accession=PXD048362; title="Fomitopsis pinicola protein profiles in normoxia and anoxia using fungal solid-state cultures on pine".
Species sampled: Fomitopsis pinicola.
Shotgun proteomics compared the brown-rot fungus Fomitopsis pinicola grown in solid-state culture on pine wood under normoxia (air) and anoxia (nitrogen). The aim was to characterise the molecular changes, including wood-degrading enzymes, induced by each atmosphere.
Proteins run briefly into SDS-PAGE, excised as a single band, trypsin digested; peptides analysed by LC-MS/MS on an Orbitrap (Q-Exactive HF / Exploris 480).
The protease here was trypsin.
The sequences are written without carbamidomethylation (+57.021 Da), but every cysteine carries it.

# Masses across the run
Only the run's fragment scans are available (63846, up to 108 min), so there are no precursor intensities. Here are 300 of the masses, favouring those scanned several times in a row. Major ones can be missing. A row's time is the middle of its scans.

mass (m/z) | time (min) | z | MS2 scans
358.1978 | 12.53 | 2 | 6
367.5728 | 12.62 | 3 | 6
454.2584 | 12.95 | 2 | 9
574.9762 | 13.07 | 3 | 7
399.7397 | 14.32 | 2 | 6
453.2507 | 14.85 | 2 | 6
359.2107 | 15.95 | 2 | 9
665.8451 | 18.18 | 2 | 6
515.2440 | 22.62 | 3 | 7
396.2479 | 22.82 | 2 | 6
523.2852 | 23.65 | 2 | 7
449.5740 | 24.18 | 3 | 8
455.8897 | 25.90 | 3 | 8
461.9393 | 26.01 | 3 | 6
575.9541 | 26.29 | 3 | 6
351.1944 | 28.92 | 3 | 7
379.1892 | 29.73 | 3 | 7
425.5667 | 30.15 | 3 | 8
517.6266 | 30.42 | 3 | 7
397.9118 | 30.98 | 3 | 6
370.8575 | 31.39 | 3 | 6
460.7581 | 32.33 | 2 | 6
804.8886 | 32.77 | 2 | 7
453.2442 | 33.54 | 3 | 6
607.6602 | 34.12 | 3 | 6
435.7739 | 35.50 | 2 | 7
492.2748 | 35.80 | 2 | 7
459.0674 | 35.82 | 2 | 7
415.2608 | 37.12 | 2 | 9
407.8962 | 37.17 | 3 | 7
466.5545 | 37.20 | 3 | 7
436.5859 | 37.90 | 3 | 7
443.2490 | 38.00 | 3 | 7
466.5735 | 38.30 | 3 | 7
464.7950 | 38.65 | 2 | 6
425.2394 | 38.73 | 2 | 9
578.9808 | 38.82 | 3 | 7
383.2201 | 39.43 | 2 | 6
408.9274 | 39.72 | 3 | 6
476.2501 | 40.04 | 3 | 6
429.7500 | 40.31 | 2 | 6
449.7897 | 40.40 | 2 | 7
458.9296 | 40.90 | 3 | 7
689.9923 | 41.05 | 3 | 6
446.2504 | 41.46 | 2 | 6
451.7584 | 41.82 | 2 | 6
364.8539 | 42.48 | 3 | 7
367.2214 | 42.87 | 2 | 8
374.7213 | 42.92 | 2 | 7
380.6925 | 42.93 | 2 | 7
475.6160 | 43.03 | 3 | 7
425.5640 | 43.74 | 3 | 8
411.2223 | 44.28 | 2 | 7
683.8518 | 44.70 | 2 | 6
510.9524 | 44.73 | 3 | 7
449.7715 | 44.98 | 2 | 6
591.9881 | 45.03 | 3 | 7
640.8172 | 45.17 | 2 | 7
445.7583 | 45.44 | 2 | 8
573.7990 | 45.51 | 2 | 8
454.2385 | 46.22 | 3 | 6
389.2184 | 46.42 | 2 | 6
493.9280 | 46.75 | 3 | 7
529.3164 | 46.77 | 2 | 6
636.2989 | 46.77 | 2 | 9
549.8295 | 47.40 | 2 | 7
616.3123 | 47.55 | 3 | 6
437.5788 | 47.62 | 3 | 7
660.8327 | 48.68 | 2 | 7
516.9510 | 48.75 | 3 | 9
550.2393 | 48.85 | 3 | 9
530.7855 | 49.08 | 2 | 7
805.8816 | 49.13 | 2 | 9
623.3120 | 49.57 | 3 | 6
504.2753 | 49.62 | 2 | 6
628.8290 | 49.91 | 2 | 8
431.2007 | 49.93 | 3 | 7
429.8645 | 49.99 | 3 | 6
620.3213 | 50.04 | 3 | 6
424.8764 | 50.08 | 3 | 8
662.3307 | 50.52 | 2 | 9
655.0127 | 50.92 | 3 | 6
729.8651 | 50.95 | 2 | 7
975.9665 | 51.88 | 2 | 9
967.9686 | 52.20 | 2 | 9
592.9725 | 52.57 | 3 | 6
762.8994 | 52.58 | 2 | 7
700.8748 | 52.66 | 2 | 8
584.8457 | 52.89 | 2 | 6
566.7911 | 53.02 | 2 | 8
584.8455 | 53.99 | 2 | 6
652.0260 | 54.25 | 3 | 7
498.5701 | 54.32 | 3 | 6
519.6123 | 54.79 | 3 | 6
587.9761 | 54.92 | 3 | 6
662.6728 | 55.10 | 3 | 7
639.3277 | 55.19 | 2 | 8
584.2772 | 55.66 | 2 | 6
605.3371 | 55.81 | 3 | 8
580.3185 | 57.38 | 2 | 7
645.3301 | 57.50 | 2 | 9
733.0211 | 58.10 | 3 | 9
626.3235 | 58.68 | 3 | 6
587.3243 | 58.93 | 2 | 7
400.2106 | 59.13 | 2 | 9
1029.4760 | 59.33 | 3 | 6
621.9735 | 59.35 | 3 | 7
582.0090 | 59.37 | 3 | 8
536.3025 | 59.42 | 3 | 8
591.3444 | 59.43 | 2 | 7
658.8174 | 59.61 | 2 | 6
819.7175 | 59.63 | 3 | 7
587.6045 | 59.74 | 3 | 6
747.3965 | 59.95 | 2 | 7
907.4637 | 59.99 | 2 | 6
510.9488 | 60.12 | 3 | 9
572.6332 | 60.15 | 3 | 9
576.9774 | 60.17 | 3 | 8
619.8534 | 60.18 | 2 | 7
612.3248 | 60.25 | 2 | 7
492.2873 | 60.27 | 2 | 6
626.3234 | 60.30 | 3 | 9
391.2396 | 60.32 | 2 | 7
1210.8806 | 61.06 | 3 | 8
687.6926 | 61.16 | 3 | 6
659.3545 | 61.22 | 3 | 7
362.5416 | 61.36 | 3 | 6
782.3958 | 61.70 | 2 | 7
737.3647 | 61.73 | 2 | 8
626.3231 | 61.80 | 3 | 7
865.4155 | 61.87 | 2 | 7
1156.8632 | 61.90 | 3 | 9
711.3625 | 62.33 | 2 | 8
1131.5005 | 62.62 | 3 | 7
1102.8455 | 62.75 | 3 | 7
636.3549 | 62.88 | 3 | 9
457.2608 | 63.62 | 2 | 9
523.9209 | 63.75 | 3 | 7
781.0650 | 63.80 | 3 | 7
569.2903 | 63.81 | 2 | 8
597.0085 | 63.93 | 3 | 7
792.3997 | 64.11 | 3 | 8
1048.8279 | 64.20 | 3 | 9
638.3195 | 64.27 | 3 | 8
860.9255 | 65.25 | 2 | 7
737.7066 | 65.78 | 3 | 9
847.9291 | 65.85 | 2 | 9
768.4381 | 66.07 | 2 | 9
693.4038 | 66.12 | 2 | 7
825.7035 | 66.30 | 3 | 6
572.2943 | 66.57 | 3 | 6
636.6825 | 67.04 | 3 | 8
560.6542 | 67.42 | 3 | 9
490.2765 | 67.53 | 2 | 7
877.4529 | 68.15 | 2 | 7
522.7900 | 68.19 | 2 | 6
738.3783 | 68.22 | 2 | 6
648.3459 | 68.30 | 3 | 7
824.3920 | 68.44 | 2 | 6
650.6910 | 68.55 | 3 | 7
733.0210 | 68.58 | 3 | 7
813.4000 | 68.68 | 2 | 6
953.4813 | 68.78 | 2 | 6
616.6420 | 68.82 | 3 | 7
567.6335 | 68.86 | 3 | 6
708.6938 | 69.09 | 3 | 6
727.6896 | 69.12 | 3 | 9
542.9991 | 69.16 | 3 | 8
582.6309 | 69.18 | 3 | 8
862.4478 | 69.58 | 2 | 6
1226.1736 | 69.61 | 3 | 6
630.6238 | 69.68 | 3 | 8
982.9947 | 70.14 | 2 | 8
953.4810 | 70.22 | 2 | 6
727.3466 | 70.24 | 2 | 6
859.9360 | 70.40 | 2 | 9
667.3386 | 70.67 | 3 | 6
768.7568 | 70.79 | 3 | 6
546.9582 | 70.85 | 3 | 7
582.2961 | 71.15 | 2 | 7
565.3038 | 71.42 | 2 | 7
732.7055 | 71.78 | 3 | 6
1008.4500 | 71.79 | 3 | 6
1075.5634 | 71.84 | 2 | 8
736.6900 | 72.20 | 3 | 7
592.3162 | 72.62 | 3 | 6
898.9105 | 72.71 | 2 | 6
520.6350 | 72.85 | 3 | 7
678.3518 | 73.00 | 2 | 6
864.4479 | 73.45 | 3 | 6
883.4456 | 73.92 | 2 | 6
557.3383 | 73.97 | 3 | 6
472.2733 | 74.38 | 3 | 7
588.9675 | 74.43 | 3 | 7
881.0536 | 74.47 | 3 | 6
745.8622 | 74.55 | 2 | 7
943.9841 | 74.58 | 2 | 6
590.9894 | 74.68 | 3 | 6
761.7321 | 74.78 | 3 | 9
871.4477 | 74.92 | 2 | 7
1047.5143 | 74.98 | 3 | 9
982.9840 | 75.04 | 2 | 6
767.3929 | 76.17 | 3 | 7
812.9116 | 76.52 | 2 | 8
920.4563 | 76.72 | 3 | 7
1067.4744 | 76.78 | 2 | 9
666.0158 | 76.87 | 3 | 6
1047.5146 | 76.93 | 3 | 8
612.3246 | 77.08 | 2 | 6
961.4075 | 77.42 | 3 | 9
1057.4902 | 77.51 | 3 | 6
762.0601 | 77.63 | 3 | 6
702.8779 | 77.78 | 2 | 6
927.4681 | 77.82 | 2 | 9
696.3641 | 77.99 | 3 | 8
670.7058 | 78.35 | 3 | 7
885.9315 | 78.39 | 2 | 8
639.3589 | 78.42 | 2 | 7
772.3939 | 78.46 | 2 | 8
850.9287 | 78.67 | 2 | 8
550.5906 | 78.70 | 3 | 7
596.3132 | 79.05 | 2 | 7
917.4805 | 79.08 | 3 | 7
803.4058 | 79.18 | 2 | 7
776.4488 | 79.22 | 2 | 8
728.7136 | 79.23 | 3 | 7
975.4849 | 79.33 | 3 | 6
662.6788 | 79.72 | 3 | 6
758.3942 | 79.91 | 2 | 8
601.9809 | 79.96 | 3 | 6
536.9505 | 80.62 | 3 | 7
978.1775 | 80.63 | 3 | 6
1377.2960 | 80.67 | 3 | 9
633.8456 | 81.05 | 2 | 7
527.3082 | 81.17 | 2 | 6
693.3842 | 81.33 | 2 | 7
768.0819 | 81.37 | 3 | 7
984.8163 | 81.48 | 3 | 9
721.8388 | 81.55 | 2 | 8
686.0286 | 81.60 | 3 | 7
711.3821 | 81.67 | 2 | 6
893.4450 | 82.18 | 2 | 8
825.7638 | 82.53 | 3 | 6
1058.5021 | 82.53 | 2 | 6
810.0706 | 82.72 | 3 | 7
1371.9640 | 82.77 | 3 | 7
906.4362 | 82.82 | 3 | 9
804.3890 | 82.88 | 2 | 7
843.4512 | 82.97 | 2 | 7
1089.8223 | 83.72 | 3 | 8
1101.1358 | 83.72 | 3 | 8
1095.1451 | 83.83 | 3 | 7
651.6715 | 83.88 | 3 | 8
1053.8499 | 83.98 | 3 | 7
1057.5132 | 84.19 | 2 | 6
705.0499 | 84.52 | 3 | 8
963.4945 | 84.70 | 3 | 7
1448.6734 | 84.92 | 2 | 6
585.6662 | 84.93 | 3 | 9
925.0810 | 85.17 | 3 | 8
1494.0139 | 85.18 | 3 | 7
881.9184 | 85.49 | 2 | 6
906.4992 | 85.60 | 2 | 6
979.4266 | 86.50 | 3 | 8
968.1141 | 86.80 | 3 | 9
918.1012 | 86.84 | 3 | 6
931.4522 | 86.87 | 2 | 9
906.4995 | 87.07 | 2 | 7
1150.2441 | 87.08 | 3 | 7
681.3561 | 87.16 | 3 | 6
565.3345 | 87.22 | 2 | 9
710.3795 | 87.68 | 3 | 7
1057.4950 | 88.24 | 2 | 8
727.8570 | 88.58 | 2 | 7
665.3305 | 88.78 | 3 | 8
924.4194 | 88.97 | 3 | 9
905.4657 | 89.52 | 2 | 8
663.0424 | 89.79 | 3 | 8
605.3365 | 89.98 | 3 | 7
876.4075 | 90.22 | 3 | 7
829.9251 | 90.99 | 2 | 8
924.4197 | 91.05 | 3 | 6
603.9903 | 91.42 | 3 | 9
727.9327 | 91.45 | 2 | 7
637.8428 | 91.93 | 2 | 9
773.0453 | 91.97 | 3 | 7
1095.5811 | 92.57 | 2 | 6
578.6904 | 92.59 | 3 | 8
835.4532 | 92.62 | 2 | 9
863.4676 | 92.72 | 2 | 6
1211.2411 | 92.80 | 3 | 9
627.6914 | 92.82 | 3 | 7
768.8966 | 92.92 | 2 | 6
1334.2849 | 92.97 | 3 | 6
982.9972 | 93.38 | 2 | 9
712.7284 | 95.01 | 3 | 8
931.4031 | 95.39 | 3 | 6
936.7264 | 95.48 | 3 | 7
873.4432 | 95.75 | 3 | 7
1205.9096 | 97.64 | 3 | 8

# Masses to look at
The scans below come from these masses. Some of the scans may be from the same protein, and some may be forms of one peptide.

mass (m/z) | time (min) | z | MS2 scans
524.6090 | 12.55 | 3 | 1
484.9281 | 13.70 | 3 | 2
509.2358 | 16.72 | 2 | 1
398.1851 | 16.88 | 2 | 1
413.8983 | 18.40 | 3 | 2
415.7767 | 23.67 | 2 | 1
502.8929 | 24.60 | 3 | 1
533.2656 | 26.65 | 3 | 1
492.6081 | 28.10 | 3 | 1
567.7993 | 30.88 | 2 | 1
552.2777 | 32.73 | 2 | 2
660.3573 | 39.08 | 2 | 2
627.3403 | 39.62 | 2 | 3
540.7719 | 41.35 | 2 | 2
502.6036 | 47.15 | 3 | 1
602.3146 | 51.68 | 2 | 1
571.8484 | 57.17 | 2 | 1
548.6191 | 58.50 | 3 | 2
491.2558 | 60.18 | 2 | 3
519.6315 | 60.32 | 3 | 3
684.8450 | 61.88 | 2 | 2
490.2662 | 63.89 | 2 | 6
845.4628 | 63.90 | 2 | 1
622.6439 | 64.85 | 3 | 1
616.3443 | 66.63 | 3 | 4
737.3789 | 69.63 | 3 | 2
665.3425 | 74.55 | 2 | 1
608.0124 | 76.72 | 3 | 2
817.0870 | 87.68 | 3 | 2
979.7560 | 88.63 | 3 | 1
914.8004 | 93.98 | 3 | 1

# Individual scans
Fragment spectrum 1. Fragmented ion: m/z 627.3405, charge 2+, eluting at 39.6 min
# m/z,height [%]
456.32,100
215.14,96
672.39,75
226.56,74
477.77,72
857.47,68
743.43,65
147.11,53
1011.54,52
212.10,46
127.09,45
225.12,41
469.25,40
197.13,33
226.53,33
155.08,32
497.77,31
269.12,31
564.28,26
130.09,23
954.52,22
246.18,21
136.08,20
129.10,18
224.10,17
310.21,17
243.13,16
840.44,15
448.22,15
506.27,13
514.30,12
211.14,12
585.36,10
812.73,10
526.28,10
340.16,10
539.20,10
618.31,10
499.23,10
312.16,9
Possible sequences:
* ELGPNASEPLVK, probability 0.99
From: Glucose-6-phosphate isomerase (FOMPIDRAFT_1033695, S8F3E9, Fomitopsis schrenkii)
Fragment matches:
147.11,y1
246.18,y2
456.32,y4
585.36,y5
672.39,y6
743.43,y7
857.47,y8
954.52,y9
477.77,y9²⁺
1011.54,y10
506.27,y10²⁺
243.13,b2
129.10,y1-H2O
130.09,y1-NH3
840.44,y8-NH3
469.25,y9-NH3²⁺
497.77,y10-NH3²⁺
225.12,b2-H2O
564.28,b6-H2O
215.14,a2
127.09,internal-GP-CO
155.08,internal-GP
211.14,internal-PL
212.10,internal-PN
269.12,internal-GPN
310.21,internal-PLV
340.16,internal-GPNA

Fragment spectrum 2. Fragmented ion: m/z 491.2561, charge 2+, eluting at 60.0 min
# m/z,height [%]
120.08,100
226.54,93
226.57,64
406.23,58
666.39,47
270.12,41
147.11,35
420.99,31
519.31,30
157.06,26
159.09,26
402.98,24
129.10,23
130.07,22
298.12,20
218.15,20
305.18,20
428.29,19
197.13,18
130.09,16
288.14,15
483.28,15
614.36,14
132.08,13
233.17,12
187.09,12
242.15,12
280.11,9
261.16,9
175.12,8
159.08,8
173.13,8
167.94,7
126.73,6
Possible sequences:
* EWFLTSAK, probability 0.99
From: Glucose-6-phosphate isomerase (FOMPIDRAFT_1033695, S8F3E9, Fomitopsis schrenkii)
Fragment matches:
147.11,y1
218.15,y2
305.18,y3
406.23,y4
519.31,y5
666.39,y6
129.10,y1-H2O
130.09,y1-NH3
298.12,b2-H2O
288.14,a2
159.08,internal-SA
233.17,internal-FL-CO
261.16,internal-FL
120.08,imm F
159.09,imm W

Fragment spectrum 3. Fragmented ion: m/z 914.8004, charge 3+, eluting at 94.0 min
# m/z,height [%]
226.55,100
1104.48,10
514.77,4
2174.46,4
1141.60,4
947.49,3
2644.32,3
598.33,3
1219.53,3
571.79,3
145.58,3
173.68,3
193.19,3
Possible sequences:
* AAMRPLGISMILIGVDPENGPQCFR, probability 0.60
From: Proteasome subunit alpha type (FOMPIDRAFT_1131639, S8F292, Fomitopsis schrenkii), if the peptide is right
Fragment matches:
1104.48,y9
1219.53,y10
514.77,b10²⁺
1141.60,b11

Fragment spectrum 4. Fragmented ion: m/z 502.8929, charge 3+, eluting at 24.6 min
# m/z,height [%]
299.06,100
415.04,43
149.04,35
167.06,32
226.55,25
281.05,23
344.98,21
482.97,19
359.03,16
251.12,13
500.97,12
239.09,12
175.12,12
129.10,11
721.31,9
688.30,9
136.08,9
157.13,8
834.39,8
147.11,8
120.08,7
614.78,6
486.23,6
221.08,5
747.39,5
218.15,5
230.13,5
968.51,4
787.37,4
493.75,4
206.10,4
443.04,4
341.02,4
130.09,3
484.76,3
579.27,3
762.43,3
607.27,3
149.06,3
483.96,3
Possible sequences:
* MFAGEHINTSEDR, probability 0.90
From: Glucose-6-phosphate isomerase (FOMPIDRAFT_1033695, S8F3E9, Fomitopsis schrenkii)
Fragment matches:
175.12,y1
607.27,y5
721.31,y6
834.39,y7
486.23,y8²⁺
579.27,y10²⁺
614.78,y11²⁺
251.12,a2
120.08,imm F

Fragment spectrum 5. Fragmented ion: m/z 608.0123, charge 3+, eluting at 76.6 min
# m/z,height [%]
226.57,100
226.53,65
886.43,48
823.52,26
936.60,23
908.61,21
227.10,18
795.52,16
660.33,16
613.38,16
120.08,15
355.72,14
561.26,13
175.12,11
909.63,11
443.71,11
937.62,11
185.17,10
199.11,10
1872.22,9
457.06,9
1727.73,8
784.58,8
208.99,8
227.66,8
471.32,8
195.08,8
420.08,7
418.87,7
Possible sequences:
* VRPFLPILPEVSSPDR, probability 0.90
From: Translocon Sec61/SecY plug domain-containing protein (FOMPIDRAFT_1022885, S8FVH0, Fomitopsis schrenkii)
Fragment matches:
175.12,y1
561.26,y5
660.33,y6
886.43,y8
443.71,y8²⁺
613.38,b5
355.72,b6²⁺
823.52,b7
936.60,b8
120.08,b2-NH3²⁺
795.52,a7
908.61,a8

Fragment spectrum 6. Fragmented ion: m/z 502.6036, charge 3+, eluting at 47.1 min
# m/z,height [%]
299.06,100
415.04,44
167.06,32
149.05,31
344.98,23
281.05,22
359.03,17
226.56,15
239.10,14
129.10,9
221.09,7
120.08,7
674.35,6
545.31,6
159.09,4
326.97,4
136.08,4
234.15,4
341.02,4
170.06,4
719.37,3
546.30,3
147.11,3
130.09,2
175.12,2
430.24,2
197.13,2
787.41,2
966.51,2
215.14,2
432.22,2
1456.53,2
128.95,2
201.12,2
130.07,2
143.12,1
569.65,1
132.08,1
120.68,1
Possible sequences:
* GVDKTAFIELQER, probability 0.90
From: RNA-dependent RNA polymerase (FOMPIDRAFT_1129619, S8F561, Fomitopsis schrenkii)
Fragment matches:
175.12,y1
432.22,y3
545.31,y4
674.35,y5
719.37,b7
129.10,a2
120.08,imm F

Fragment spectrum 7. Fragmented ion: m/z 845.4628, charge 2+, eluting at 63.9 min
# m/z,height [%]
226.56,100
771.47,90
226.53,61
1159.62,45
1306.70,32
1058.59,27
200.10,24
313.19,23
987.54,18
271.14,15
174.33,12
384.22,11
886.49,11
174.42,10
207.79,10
Possible sequences:
* IAQAFTATDPSVIVTR, probability 0.90
From: RNA-dependent RNA polymerase (FOMPIDRAFT_1129619, S8F561, Fomitopsis schrenkii)
Fragment matches:
771.47,y7
886.49,y8
987.54,y9
1058.59,y10
1159.62,y11
1306.70,y12
313.19,b3
384.22,b4
200.10,internal-AQ
271.14,internal-AQA

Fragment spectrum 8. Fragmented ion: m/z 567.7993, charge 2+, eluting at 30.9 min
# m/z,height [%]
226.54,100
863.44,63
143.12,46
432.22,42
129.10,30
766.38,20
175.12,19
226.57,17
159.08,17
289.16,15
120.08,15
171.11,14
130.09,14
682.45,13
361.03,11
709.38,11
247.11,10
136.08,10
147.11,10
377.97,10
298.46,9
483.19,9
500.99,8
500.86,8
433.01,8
Possible sequences:
* SALPGGYQSVR, probability 0.99
From: Homoserine dehydrogenase (FOMPIDRAFT_1118818, S8EBS9, Fomitopsis schrenkii)
Fragment matches:
175.12,y1
709.38,y6
766.38,y7
863.44,y8
432.22,y8²⁺
159.08,b2
136.08,imm Y

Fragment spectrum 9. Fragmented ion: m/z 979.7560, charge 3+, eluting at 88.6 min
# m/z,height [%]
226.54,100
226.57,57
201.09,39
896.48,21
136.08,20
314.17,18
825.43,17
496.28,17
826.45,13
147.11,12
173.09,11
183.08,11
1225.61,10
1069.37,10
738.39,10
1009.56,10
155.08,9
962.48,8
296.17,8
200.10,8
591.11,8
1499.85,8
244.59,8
Possible sequences: none found

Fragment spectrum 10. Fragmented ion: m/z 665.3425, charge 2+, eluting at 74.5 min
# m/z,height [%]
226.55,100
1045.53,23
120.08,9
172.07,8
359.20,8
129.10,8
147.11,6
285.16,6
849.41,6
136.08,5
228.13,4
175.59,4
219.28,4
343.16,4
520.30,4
Possible sequences:
* NGLPVDIFDSPR, probability 0.85
From: RNA-dependent RNA polymerase (FOMPIDRAFT_1129619, S8F561, Fomitopsis schrenkii)
Fragment matches:
359.20,y3
849.41,y7
1045.53,y9
172.07,b2
285.16,b3
120.08,imm F

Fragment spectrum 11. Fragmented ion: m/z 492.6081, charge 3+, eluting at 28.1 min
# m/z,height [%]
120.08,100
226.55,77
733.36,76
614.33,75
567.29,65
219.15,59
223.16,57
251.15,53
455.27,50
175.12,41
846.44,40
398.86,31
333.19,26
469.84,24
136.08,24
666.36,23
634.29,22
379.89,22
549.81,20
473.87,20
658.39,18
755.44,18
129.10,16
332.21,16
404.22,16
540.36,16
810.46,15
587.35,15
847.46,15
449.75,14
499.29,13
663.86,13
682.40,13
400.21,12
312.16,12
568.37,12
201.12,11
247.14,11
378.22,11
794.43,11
Possible sequences:
* RLANINQVYTQR, probability 0.99
From: Proteasome subunit alpha type (FOMPIDRAFT_1131639, S8F292, Fomitopsis schrenkii)
Fragment matches:
175.12,y1
404.22,y3
567.29,y4
666.36,y5
455.27,b4
682.40,b6
810.46,b7
333.19,b6-NH3²⁺
136.08,imm Y

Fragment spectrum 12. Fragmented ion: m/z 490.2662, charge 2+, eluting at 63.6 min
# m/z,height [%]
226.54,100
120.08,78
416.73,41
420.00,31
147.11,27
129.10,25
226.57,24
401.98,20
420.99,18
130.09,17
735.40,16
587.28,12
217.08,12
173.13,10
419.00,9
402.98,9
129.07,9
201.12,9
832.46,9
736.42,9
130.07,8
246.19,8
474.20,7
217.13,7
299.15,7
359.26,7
Possible sequences:
* FPDNFLVK, probability 0.99
From: Translocon Sec61/SecY plug domain-containing protein (FOMPIDRAFT_1022885, S8FVH0, Fomitopsis schrenkii)
Fragment matches:
147.11,y1
246.19,y2
359.26,y3
735.40,y6
832.46,y7
416.73,y7²⁺
474.20,b4
129.10,y1-H2O
130.09,y1-NH3
217.13,a2
120.08,imm F

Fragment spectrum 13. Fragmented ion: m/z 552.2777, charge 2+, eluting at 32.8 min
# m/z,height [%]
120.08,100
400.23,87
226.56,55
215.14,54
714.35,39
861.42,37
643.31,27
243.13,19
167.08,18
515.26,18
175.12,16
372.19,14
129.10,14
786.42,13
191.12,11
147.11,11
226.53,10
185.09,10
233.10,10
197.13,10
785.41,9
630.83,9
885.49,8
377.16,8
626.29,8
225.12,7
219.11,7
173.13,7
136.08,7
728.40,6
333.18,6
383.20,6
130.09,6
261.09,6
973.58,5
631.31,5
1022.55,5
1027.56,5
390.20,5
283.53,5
Possible sequences:
* ELFAQDPQR, probability 0.99
From: Glucose-6-phosphate isomerase (FOMPIDRAFT_1033695, S8F3E9, Fomitopsis schrenkii)
Fragment matches:
175.12,y1
400.23,y3
515.26,y4
643.31,y5
714.35,y6
861.42,y7
243.13,b2
390.20,b3
383.20,y3-NH3
626.29,y5-NH3
225.12,b2-H2O
372.19,b3-H2O
215.14,a2
191.12,internal-FA-CO
219.11,internal-FA
120.08,imm F

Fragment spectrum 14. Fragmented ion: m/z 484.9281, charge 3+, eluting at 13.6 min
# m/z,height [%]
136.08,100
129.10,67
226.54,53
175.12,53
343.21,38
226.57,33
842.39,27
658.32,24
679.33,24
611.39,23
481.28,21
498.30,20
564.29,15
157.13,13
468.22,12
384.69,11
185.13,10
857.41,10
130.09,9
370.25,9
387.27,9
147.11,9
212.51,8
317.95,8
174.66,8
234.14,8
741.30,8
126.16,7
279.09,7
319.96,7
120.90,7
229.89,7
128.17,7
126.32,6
Possible sequences:
* KLQQIYDSDKSK, probability 0.99
From: Glucose-6-phosphate isomerase (FOMPIDRAFT_1033695, S8F3E9, Fomitopsis schrenkii)
Fragment matches:
147.11,y1
234.14,y2
564.29,y5
679.33,y6
842.39,y7
370.25,b3
498.30,b4
611.39,b5
129.10,y1-H2O
130.09,y1-NH3
481.28,b4-NH3
136.08,imm Y

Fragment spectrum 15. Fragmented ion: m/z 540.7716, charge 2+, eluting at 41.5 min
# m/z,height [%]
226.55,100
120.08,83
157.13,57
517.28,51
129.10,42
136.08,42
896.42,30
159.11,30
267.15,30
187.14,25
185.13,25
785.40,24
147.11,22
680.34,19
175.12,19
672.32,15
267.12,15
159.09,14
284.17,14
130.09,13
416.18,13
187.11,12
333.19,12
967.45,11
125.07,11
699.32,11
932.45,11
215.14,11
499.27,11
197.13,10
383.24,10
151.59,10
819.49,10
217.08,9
Possible sequences:
* LASEYPSWK, probability 0.99
From: Glucose-6-phosphate isomerase (FOMPIDRAFT_1033695, S8F3E9, Fomitopsis schrenkii)
Fragment matches:
147.11,y1
333.19,y2
517.28,y4
680.34,y5
896.42,y7
967.45,y8
185.13,b2
129.10,y1-H2O
130.09,y1-NH3
499.27,y4-H2O
157.13,a2
136.08,imm Y
159.09,imm W

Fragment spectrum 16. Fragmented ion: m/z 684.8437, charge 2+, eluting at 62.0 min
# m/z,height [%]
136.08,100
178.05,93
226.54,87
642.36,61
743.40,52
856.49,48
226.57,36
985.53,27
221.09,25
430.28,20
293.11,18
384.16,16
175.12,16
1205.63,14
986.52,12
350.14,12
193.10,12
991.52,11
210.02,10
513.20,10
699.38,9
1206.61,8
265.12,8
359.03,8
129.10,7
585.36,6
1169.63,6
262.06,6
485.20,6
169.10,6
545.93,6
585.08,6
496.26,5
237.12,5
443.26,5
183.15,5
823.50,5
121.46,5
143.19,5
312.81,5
Possible sequences:
* YGYEITPDALAR, probability 0.99
From: Proteasome subunit alpha type (FOMPIDRAFT_1131639, S8F292, Fomitopsis schrenkii)
Fragment matches:
175.12,y1
430.28,y4
642.36,y6
743.40,y7
856.49,y8
985.53,y9
1205.63,y11
221.09,b2
384.16,b3
513.20,b4
193.10,a2
265.12,internal-YE-CO
293.11,internal-YE
350.14,internal-GYE
136.08,imm Y

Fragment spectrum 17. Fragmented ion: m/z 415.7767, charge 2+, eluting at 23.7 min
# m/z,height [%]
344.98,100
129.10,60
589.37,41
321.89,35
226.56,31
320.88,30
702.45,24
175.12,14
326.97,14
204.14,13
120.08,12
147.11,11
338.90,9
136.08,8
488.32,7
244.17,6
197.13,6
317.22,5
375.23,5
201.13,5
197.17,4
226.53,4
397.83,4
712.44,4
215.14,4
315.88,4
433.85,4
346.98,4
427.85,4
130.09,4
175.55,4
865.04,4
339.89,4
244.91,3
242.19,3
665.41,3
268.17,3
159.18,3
Possible sequences:
* KLTILSR, probability 0.98
From: Homoserine dehydrogenase (FOMPIDRAFT_1118818, S8EBS9, Fomitopsis schrenkii)
Fragment matches:
175.12,y1
375.23,y3
488.32,y4
589.37,y5
702.45,y6
242.19,b2

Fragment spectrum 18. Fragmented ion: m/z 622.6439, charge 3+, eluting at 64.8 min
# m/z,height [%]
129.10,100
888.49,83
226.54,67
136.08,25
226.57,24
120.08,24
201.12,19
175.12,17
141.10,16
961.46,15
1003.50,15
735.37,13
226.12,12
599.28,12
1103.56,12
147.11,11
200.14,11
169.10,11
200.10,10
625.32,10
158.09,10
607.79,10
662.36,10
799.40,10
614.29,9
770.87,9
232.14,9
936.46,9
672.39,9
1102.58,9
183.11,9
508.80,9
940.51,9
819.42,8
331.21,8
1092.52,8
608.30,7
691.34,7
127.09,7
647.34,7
Possible sequences:
* LDPAGYFVGFHATSAGQK, probability 0.99
From: Proteasome subunit alpha type (FOMPIDRAFT_1131639, S8F292, Fomitopsis schrenkii)
Fragment matches:
147.11,y1
662.36,y7
799.40,y8
1003.50,y10
1102.58,y11
625.32,y12²⁺
735.37,y14²⁺
770.87,y15²⁺
819.42,y16²⁺
129.10,y1-H2O
599.28,b6-H2O
201.12,a2
226.12,internal-PAG
120.08,imm F
136.08,imm Y

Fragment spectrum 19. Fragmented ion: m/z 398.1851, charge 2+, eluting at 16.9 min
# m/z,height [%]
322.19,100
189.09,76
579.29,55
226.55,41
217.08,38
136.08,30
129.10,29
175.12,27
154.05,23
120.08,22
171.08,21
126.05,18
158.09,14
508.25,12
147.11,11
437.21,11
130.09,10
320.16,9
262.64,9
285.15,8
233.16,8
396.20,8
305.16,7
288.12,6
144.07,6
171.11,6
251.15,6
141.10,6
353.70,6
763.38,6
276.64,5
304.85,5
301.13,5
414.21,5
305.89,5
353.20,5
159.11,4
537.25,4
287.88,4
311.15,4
Possible sequences:
* SEAADFR, probability 0.99
From: Proteasome subunit alpha type (FOMPIDRAFT_1131639, S8F292, Fomitopsis schrenkii)
Fragment matches:
175.12,y1
322.19,y2
437.21,y3
508.25,y4
579.29,y5
217.08,b2
288.12,b3
158.09,y1-NH3
305.16,y2-NH3
189.09,a2
120.08,imm F

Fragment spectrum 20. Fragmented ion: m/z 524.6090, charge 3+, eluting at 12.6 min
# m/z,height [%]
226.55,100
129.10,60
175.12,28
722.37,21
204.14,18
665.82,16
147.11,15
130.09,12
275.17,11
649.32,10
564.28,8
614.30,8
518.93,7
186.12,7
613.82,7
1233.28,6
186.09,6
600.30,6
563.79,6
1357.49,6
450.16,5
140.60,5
Possible sequences:
* KLDNGRGAEDAVAAGK, probability 0.90
From: Proteasome subunit alpha type (FOMPIDRAFT_1131639, S8F292, Fomitopsis schrenkii)
Fragment matches:
147.11,y1
204.14,y2
275.17,y3
665.82,y14²⁺
722.37,y15²⁺
564.28,b11²⁺
613.82,b12²⁺
129.10,y1-H2O
130.09,y1-NH3
186.12,y2-H2O
518.93,p-NH3³⁺

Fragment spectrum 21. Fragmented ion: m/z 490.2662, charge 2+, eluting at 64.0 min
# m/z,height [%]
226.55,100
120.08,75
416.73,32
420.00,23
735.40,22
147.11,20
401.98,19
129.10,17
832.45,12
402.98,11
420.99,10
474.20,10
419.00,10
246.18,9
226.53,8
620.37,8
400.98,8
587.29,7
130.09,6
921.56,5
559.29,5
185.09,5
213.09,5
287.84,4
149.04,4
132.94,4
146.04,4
The same precursor as scan 12 and at about the same time. The peaks in common include scan 12's b4, y1, y2, y6, y7 and y7²⁺.
Possible sequences:
* FPDNFLVK, probability 0.99
From: Translocon Sec61/SecY plug domain-containing protein (FOMPIDRAFT_1022885, S8FVH0, Fomitopsis schrenkii)
Fragment matches:
147.11,y1
246.18,y2
620.37,y5
735.40,y6
832.45,y7
416.73,y7²⁺
474.20,b4
129.10,y1-H2O
130.09,y1-NH3
185.09,internal-PD-CO
213.09,internal-PD
120.08,imm F

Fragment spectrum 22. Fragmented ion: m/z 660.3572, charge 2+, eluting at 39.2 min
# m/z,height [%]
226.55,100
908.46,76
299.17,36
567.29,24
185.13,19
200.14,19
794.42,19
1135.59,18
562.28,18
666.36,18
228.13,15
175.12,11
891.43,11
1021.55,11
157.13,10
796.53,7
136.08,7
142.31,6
Against scan 11, this peptide measures about 156.10 Da lighter. Shared peaks include that scan's y1, y4 and y5. Moved by the same mass: scan 11's b4 to 299.17 (b3 here).
Possible sequences:
* LANINQVYTQR, probability 0.99
From: Proteasome subunit alpha type (FOMPIDRAFT_1131639, S8F292, Fomitopsis schrenkii)
Fragment matches:
175.12,y1
567.29,y4
666.36,y5
794.42,y6
908.46,y7
1021.55,y8
1135.59,y9
185.13,b2
299.17,b3
891.43,y7-NH3
157.13,a2
200.14,internal-NI-CO
228.13,internal-NI
136.08,imm Y

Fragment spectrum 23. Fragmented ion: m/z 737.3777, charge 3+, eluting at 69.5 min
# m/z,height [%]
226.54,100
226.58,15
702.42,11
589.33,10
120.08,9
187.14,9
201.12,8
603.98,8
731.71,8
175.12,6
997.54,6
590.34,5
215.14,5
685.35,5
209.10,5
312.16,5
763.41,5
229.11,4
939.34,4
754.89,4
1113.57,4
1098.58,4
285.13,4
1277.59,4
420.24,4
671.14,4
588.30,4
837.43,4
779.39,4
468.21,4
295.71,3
Possible sequences:
* DLTAHFVSNIDGTHIAETLR, probability 0.90
From: Glucose-6-phosphate isomerase (FOMPIDRAFT_1033695, S8F3E9, Fomitopsis schrenkii)
Fragment matches:
175.12,y1
589.33,y5
702.42,y6
420.24,y7²⁺
997.54,y9
763.41,y14²⁺
229.11,b2
754.89,y14-NH3²⁺
312.16,b3-H2O
201.12,a2
731.71,p-NH3³⁺
120.08,imm F

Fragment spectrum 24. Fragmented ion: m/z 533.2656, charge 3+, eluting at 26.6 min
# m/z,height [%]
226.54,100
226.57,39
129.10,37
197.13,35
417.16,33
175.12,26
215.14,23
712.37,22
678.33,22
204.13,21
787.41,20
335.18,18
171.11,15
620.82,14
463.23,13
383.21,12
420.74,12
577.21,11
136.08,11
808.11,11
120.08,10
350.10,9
Possible sequences:
* EIDGLDDKSELAHR, probability 0.90
From: Fatty acid synthase subunit alpha (DAEQUDRAFT_367722, A0A165PA52, Daedalea quercina)
Fragment matches:
175.12,y1
383.21,y3
712.37,y6
420.74,y7²⁺
620.82,y11²⁺
678.33,y12²⁺
215.14,a2

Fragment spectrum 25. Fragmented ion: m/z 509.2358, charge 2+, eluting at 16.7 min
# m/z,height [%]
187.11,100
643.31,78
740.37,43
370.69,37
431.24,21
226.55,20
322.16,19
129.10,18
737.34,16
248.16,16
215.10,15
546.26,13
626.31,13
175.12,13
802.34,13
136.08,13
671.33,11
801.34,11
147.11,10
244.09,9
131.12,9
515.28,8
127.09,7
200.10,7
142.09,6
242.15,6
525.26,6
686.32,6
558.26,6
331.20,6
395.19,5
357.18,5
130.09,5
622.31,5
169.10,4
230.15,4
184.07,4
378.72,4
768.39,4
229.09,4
Possible sequences:
* NNYTNYTK, probability 0.90
From: General amidase (DAEQUDRAFT_457743, A0A165N196, Daedalea quercina)
Fragment matches:
147.11,y1
248.16,y2
525.26,y4
626.31,y5
395.19,y6²⁺
229.09,b2
129.10,y1-H2O
130.09,y1-NH3
230.15,y2-H2O
136.08,imm Y

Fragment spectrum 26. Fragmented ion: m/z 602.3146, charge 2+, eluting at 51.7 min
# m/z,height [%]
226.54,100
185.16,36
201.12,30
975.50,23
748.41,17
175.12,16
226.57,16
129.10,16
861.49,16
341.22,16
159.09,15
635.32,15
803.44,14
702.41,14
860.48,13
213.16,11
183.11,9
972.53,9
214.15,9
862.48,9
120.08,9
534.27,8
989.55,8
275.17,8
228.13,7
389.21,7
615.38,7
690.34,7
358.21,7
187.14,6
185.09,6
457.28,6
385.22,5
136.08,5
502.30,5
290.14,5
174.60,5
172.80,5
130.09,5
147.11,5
Possible sequences:
* EVDGTSLLVDR, probability 0.99
From: RNA-dependent RNA polymerase (FOMPIDRAFT_1129619, S8F561, Fomitopsis schrenkii)
Fragment matches:
175.12,y1
290.14,y2
389.21,y3
502.30,y4
615.38,y5
702.41,y6
860.48,y8
975.50,y9
201.12,a2
Likely co-fragmented peptide: IVQILTMQQK, charge 2, m/z 601.35; its peaks: y1 147.11, b2 213.16, y2 275.17, b3 341.22, y4 534.27, y5 635.32, y7 861.49, y8 989.55

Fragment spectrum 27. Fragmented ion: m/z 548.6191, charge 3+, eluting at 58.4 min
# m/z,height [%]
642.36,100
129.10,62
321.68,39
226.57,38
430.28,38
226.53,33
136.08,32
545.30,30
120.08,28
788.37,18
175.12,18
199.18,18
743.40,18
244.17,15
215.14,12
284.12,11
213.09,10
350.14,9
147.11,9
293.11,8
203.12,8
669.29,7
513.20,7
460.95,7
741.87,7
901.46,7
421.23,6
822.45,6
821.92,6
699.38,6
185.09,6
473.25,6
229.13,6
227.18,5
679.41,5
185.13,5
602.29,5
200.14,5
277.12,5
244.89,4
Compared with scan 16, the neutral mass is about 275.16 Da heavier. The peaks in common include scan 16's y1, y4, y6 and y7. Shifted by that mass: that scan's b4 to 788.37 (b6 here).
Possible sequences:
* FKYGYEITPDALAR, probability 0.90
From: Proteasome subunit alpha type (FOMPIDRAFT_1131639, S8F292, Fomitopsis schrenkii)
Fragment matches:
175.12,y1
430.28,y4
545.30,y5
642.36,y6
321.68,y6²⁺
743.40,y7
788.37,b6
229.13,y2-NH3
421.23,b3-H2O
185.09,internal-PD-CO
185.13,internal-AL
213.09,internal-PD
215.14,internal-IT
284.12,internal-PDA
293.11,internal-YE
350.14,internal-GYE
513.20,internal-YGYE
120.08,imm F
136.08,imm Y

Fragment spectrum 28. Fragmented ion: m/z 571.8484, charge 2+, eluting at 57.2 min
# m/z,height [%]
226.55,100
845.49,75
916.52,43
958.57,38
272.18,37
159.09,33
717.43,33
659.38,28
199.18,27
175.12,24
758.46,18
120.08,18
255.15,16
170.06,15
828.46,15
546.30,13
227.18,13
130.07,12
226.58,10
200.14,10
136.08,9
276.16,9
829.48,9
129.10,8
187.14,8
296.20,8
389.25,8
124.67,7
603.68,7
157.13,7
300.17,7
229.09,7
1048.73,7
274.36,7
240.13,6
Possible sequences:
* LLSAVLTGVNR, probability 0.99
From: CBF-domain-containing protein (DAEQUDRAFT_729004, A0A165NZH1, Daedalea quercina)
Fragment matches:
175.12,y1
546.30,y5
659.38,y6
758.46,y7
829.48,y8
916.52,y9
227.18,b2
296.20,b3-H2O
199.18,a2

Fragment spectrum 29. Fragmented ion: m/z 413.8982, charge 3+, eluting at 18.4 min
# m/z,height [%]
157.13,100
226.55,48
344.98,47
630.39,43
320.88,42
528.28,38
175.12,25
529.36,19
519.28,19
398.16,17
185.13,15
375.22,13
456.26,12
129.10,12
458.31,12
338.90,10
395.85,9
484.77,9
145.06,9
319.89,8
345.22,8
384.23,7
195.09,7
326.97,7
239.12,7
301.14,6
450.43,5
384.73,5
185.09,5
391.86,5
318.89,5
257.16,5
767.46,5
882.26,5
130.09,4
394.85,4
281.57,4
Possible sequences:
* AISGSGHTAIAVR, probability 0.99
From: Proteasome subunit alpha type (FOMPIDRAFT_1131639, S8F292, Fomitopsis schrenkii)
Fragment matches:
175.12,y1
345.22,y3
458.31,y4
630.39,y6
767.46,y7
384.23,y7²⁺
456.26,y9²⁺
484.77,y10²⁺
528.28,y11²⁺
185.13,b2
257.16,y2-NH3
375.22,y7-H2O²⁺
519.28,y11-H2O²⁺
157.13,a2
145.06,internal-SG
195.09,internal-GH
239.12,internal-HT

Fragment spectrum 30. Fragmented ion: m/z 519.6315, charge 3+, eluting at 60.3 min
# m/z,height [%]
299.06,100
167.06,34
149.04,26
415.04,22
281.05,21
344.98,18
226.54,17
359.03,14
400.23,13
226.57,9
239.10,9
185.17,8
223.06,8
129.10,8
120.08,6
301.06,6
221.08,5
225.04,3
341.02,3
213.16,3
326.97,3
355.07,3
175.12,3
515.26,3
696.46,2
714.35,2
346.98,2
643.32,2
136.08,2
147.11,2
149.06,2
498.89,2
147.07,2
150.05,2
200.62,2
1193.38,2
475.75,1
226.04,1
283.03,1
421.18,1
Relative to scan 13, the neutral mass is about 453.33 Da heavier. Recurring here: that scan's y1, y3, y4, y5 and y6. Moved by the same mass: scan 13's b2 to 696.46 (b6 here).
Possible sequences:
* LVLKELFAQDPQR, probability 0.90
From: Glucose-6-phosphate isomerase (FOMPIDRAFT_1033695, S8F3E9, Fomitopsis schrenkii)
Fragment matches:
175.12,y1
400.23,y3
200.62,y3²⁺
515.26,y4
643.32,y5
714.35,y6
213.16,b2
696.46,b6
185.17,a2
120.08,imm F

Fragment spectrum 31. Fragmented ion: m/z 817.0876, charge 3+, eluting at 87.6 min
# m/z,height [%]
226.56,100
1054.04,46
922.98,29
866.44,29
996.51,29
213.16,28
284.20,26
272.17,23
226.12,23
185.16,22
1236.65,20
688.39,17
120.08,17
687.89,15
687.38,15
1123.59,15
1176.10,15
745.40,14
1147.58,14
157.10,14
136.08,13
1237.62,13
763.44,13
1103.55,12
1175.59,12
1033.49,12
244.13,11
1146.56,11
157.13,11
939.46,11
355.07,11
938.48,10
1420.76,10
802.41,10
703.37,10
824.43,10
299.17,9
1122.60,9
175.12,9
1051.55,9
Possible sequences:
* VGSVDFLQDDSRGNPVLAYLQR, probability 0.99
From: Fatty acid synthase subunit alpha (DAEQUDRAFT_367722, A0A165PA52, Daedalea quercina)
Fragment matches:
175.12,y1
763.44,y6
687.38,y12²⁺
802.41,y14²⁺
866.44,y15²⁺
922.98,y16²⁺
996.51,y17²⁺
1054.04,y18²⁺
1103.55,y19²⁺
1175.59,y21²⁺
157.10,b2
244.13,b3
226.12,b3-H2O
120.08,imm F
136.08,imm Y
Likely co-fragmented peptide: VLALNALNWTVQYK, charge 2, m/z 816.96; its peaks: b2 213.16, b3 284.20, y6 824.43, y9 1122.60, y12 1420.76

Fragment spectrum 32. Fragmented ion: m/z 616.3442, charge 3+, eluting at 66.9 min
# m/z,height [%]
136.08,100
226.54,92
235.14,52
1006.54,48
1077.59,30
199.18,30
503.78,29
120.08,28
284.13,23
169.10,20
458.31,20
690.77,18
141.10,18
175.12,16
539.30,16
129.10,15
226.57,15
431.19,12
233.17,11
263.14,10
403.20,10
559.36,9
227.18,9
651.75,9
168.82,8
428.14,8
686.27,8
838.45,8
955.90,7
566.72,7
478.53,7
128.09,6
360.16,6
Possible sequences:
* LIPADFIAPATTHNPIR, probability 0.45
* IIPADFIAPATTHNPIR, probability 0.45
Mass alone cannot separate the I and L versions.
From: Glucose-6-phosphate isomerase (FOMPIDRAFT_1033695, S8F3E9, Fomitopsis schrenkii)
Fragment matches for the leading candidate:
175.12,y1
838.45,y7
1006.54,y9
503.78,y9²⁺
1077.59,y10
539.30,y10²⁺
227.18,b2
199.18,a2
284.13,internal-PAD
431.19,internal-PADF
120.08,imm F

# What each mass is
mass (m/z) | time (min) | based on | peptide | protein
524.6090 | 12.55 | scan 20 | KLDNGRGAEDAVAAGK | Proteasome subunit alpha type (S8F292)
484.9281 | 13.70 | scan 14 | KLQQIYDSDKSK | Glucose-6-phosphate isomerase (S8F3E9)
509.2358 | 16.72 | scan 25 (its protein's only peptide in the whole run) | NNYTNYTK | General amidase (A0A165N196) (rests on one peptide)
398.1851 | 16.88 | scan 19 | SEAADFR | Proteasome subunit alpha type (S8F292)
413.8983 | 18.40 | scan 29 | AISGSGHTAIAVR | Proteasome subunit alpha type (S8F292)
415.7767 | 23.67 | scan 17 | KLTILSR | Homoserine dehydrogenase (S8EBS9)
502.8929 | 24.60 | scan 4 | MFAGEHINTSEDR | Glucose-6-phosphate isomerase (S8F3E9)
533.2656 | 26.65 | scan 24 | EIDGLDDKSELAHR | Fatty acid synthase subunit alpha (A0A165PA52)
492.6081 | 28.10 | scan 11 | RLANINQVYTQR | Proteasome subunit alpha type (S8F292)
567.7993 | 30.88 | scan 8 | SALPGGYQSVR | Homoserine dehydrogenase (S8EBS9)
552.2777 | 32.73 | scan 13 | ELFAQDPQR | Glucose-6-phosphate isomerase (S8F3E9)
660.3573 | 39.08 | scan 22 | LANINQVYTQR | Proteasome subunit alpha type (S8F292)
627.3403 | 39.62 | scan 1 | ELGPNASEPLVK | Glucose-6-phosphate isomerase (S8F3E9)
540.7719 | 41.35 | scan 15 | LASEYPSWK | Glucose-6-phosphate isomerase (S8F3E9)
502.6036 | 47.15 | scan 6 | GVDKTAFIELQER | RNA-dependent RNA polymerase (S8F561)
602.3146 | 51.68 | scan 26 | EVDGTSLLVDR | RNA-dependent RNA polymerase (S8F561)
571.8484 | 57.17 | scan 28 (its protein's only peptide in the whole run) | LLSAVLTGVNR | CBF-domain-containing protein (A0A165NZH1) (rests on one peptide)
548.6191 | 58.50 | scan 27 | FKYGYEITPDALAR | Proteasome subunit alpha type (S8F292)
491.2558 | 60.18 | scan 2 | EWFLTSAK | Glucose-6-phosphate isomerase (S8F3E9)
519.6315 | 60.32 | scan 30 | LVLKELFAQDPQR | Glucose-6-phosphate isomerase (S8F3E9)
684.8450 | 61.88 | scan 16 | YGYEITPDALAR | Proteasome subunit alpha type (S8F292)
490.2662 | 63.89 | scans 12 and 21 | FPDNFLVK | Translocon Sec61/SecY plug domain-containing protein (S8FVH0)
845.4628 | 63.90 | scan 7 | IAQAFTATDPSVIVTR | RNA-dependent RNA polymerase (S8F561)
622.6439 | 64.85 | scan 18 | LDPAGYFVGFHATSAGQK | Proteasome subunit alpha type (S8F292)
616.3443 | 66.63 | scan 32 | LIPADFIAPATTHNPIR (I or L uncertain) | Glucose-6-phosphate isomerase (S8F3E9)
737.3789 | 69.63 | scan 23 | DLTAHFVSNIDGTHIAETLR | Glucose-6-phosphate isomerase (S8F3E9)
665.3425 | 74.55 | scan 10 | NGLPVDIFDSPR | RNA-dependent RNA polymerase (S8F561)
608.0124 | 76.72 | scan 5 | VRPFLPILPEVSSPDR | Translocon Sec61/SecY plug domain-containing protein (S8FVH0)
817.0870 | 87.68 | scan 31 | VGSVDFLQDDSRGNPVLAYLQR | Fatty acid synthase subunit alpha (A0A165PA52)
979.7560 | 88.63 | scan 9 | no label | -
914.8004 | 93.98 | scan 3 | AAMRPLGISMILIGVDPENGPQCFR (uncertain) | Proteasome subunit alpha type (S8F292), if the peptide is right

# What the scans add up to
- Scans 1, 2, 4, 13, 14, 15, 23, 30 and 32: 9 peptides of Glucose-6-phosphate isomerase (FOMPIDRAFT_1033695, S8F3E9, Fomitopsis schrenkii). These scans cover residues 5-38, 89-101, 180-199, 229-236, 403-419 and 450-461 of its 552 residues.
- Scans 5, 12 and 21: 2 peptides of Translocon Sec61/SecY plug domain-containing protein (FOMPIDRAFT_1022885, S8FVH0, Fomitopsis schrenkii). These scans cover residues 10-25 and 314-321 of its 475 residues.
- Scans 6, 7, 10 and 26: 4 peptides of RNA-dependent RNA polymerase (FOMPIDRAFT_1129619, S8F561, Fomitopsis schrenkii). These scans cover residues 466-476, 547-562, 682-694 and 975-986 of its 1234 residues.
- Scans 8 and 17: 2 peptides of Homoserine dehydrogenase (FOMPIDRAFT_1118818, S8EBS9, Fomitopsis schrenkii). These scans cover residues 233-239 and 246-256 of its 372 residues.
- Scans 11, 16, 18, 19, 20, 22, 27 and 29: 8 peptides of Proteasome subunit alpha type (FOMPIDRAFT_1131639, S8F292, Fomitopsis schrenkii). These scans cover residues 28-40, 93-125, 151-168 and 182-197 of its 263 residues. Scan 3 may belong here too.
- Scans 24 and 31: 2 peptides of Fatty acid synthase subunit alpha (DAEQUDRAFT_367722, A0A165PA52, Daedalea quercina). These scans cover residues 1512-1533 and 2817-2830 of its 3916 residues.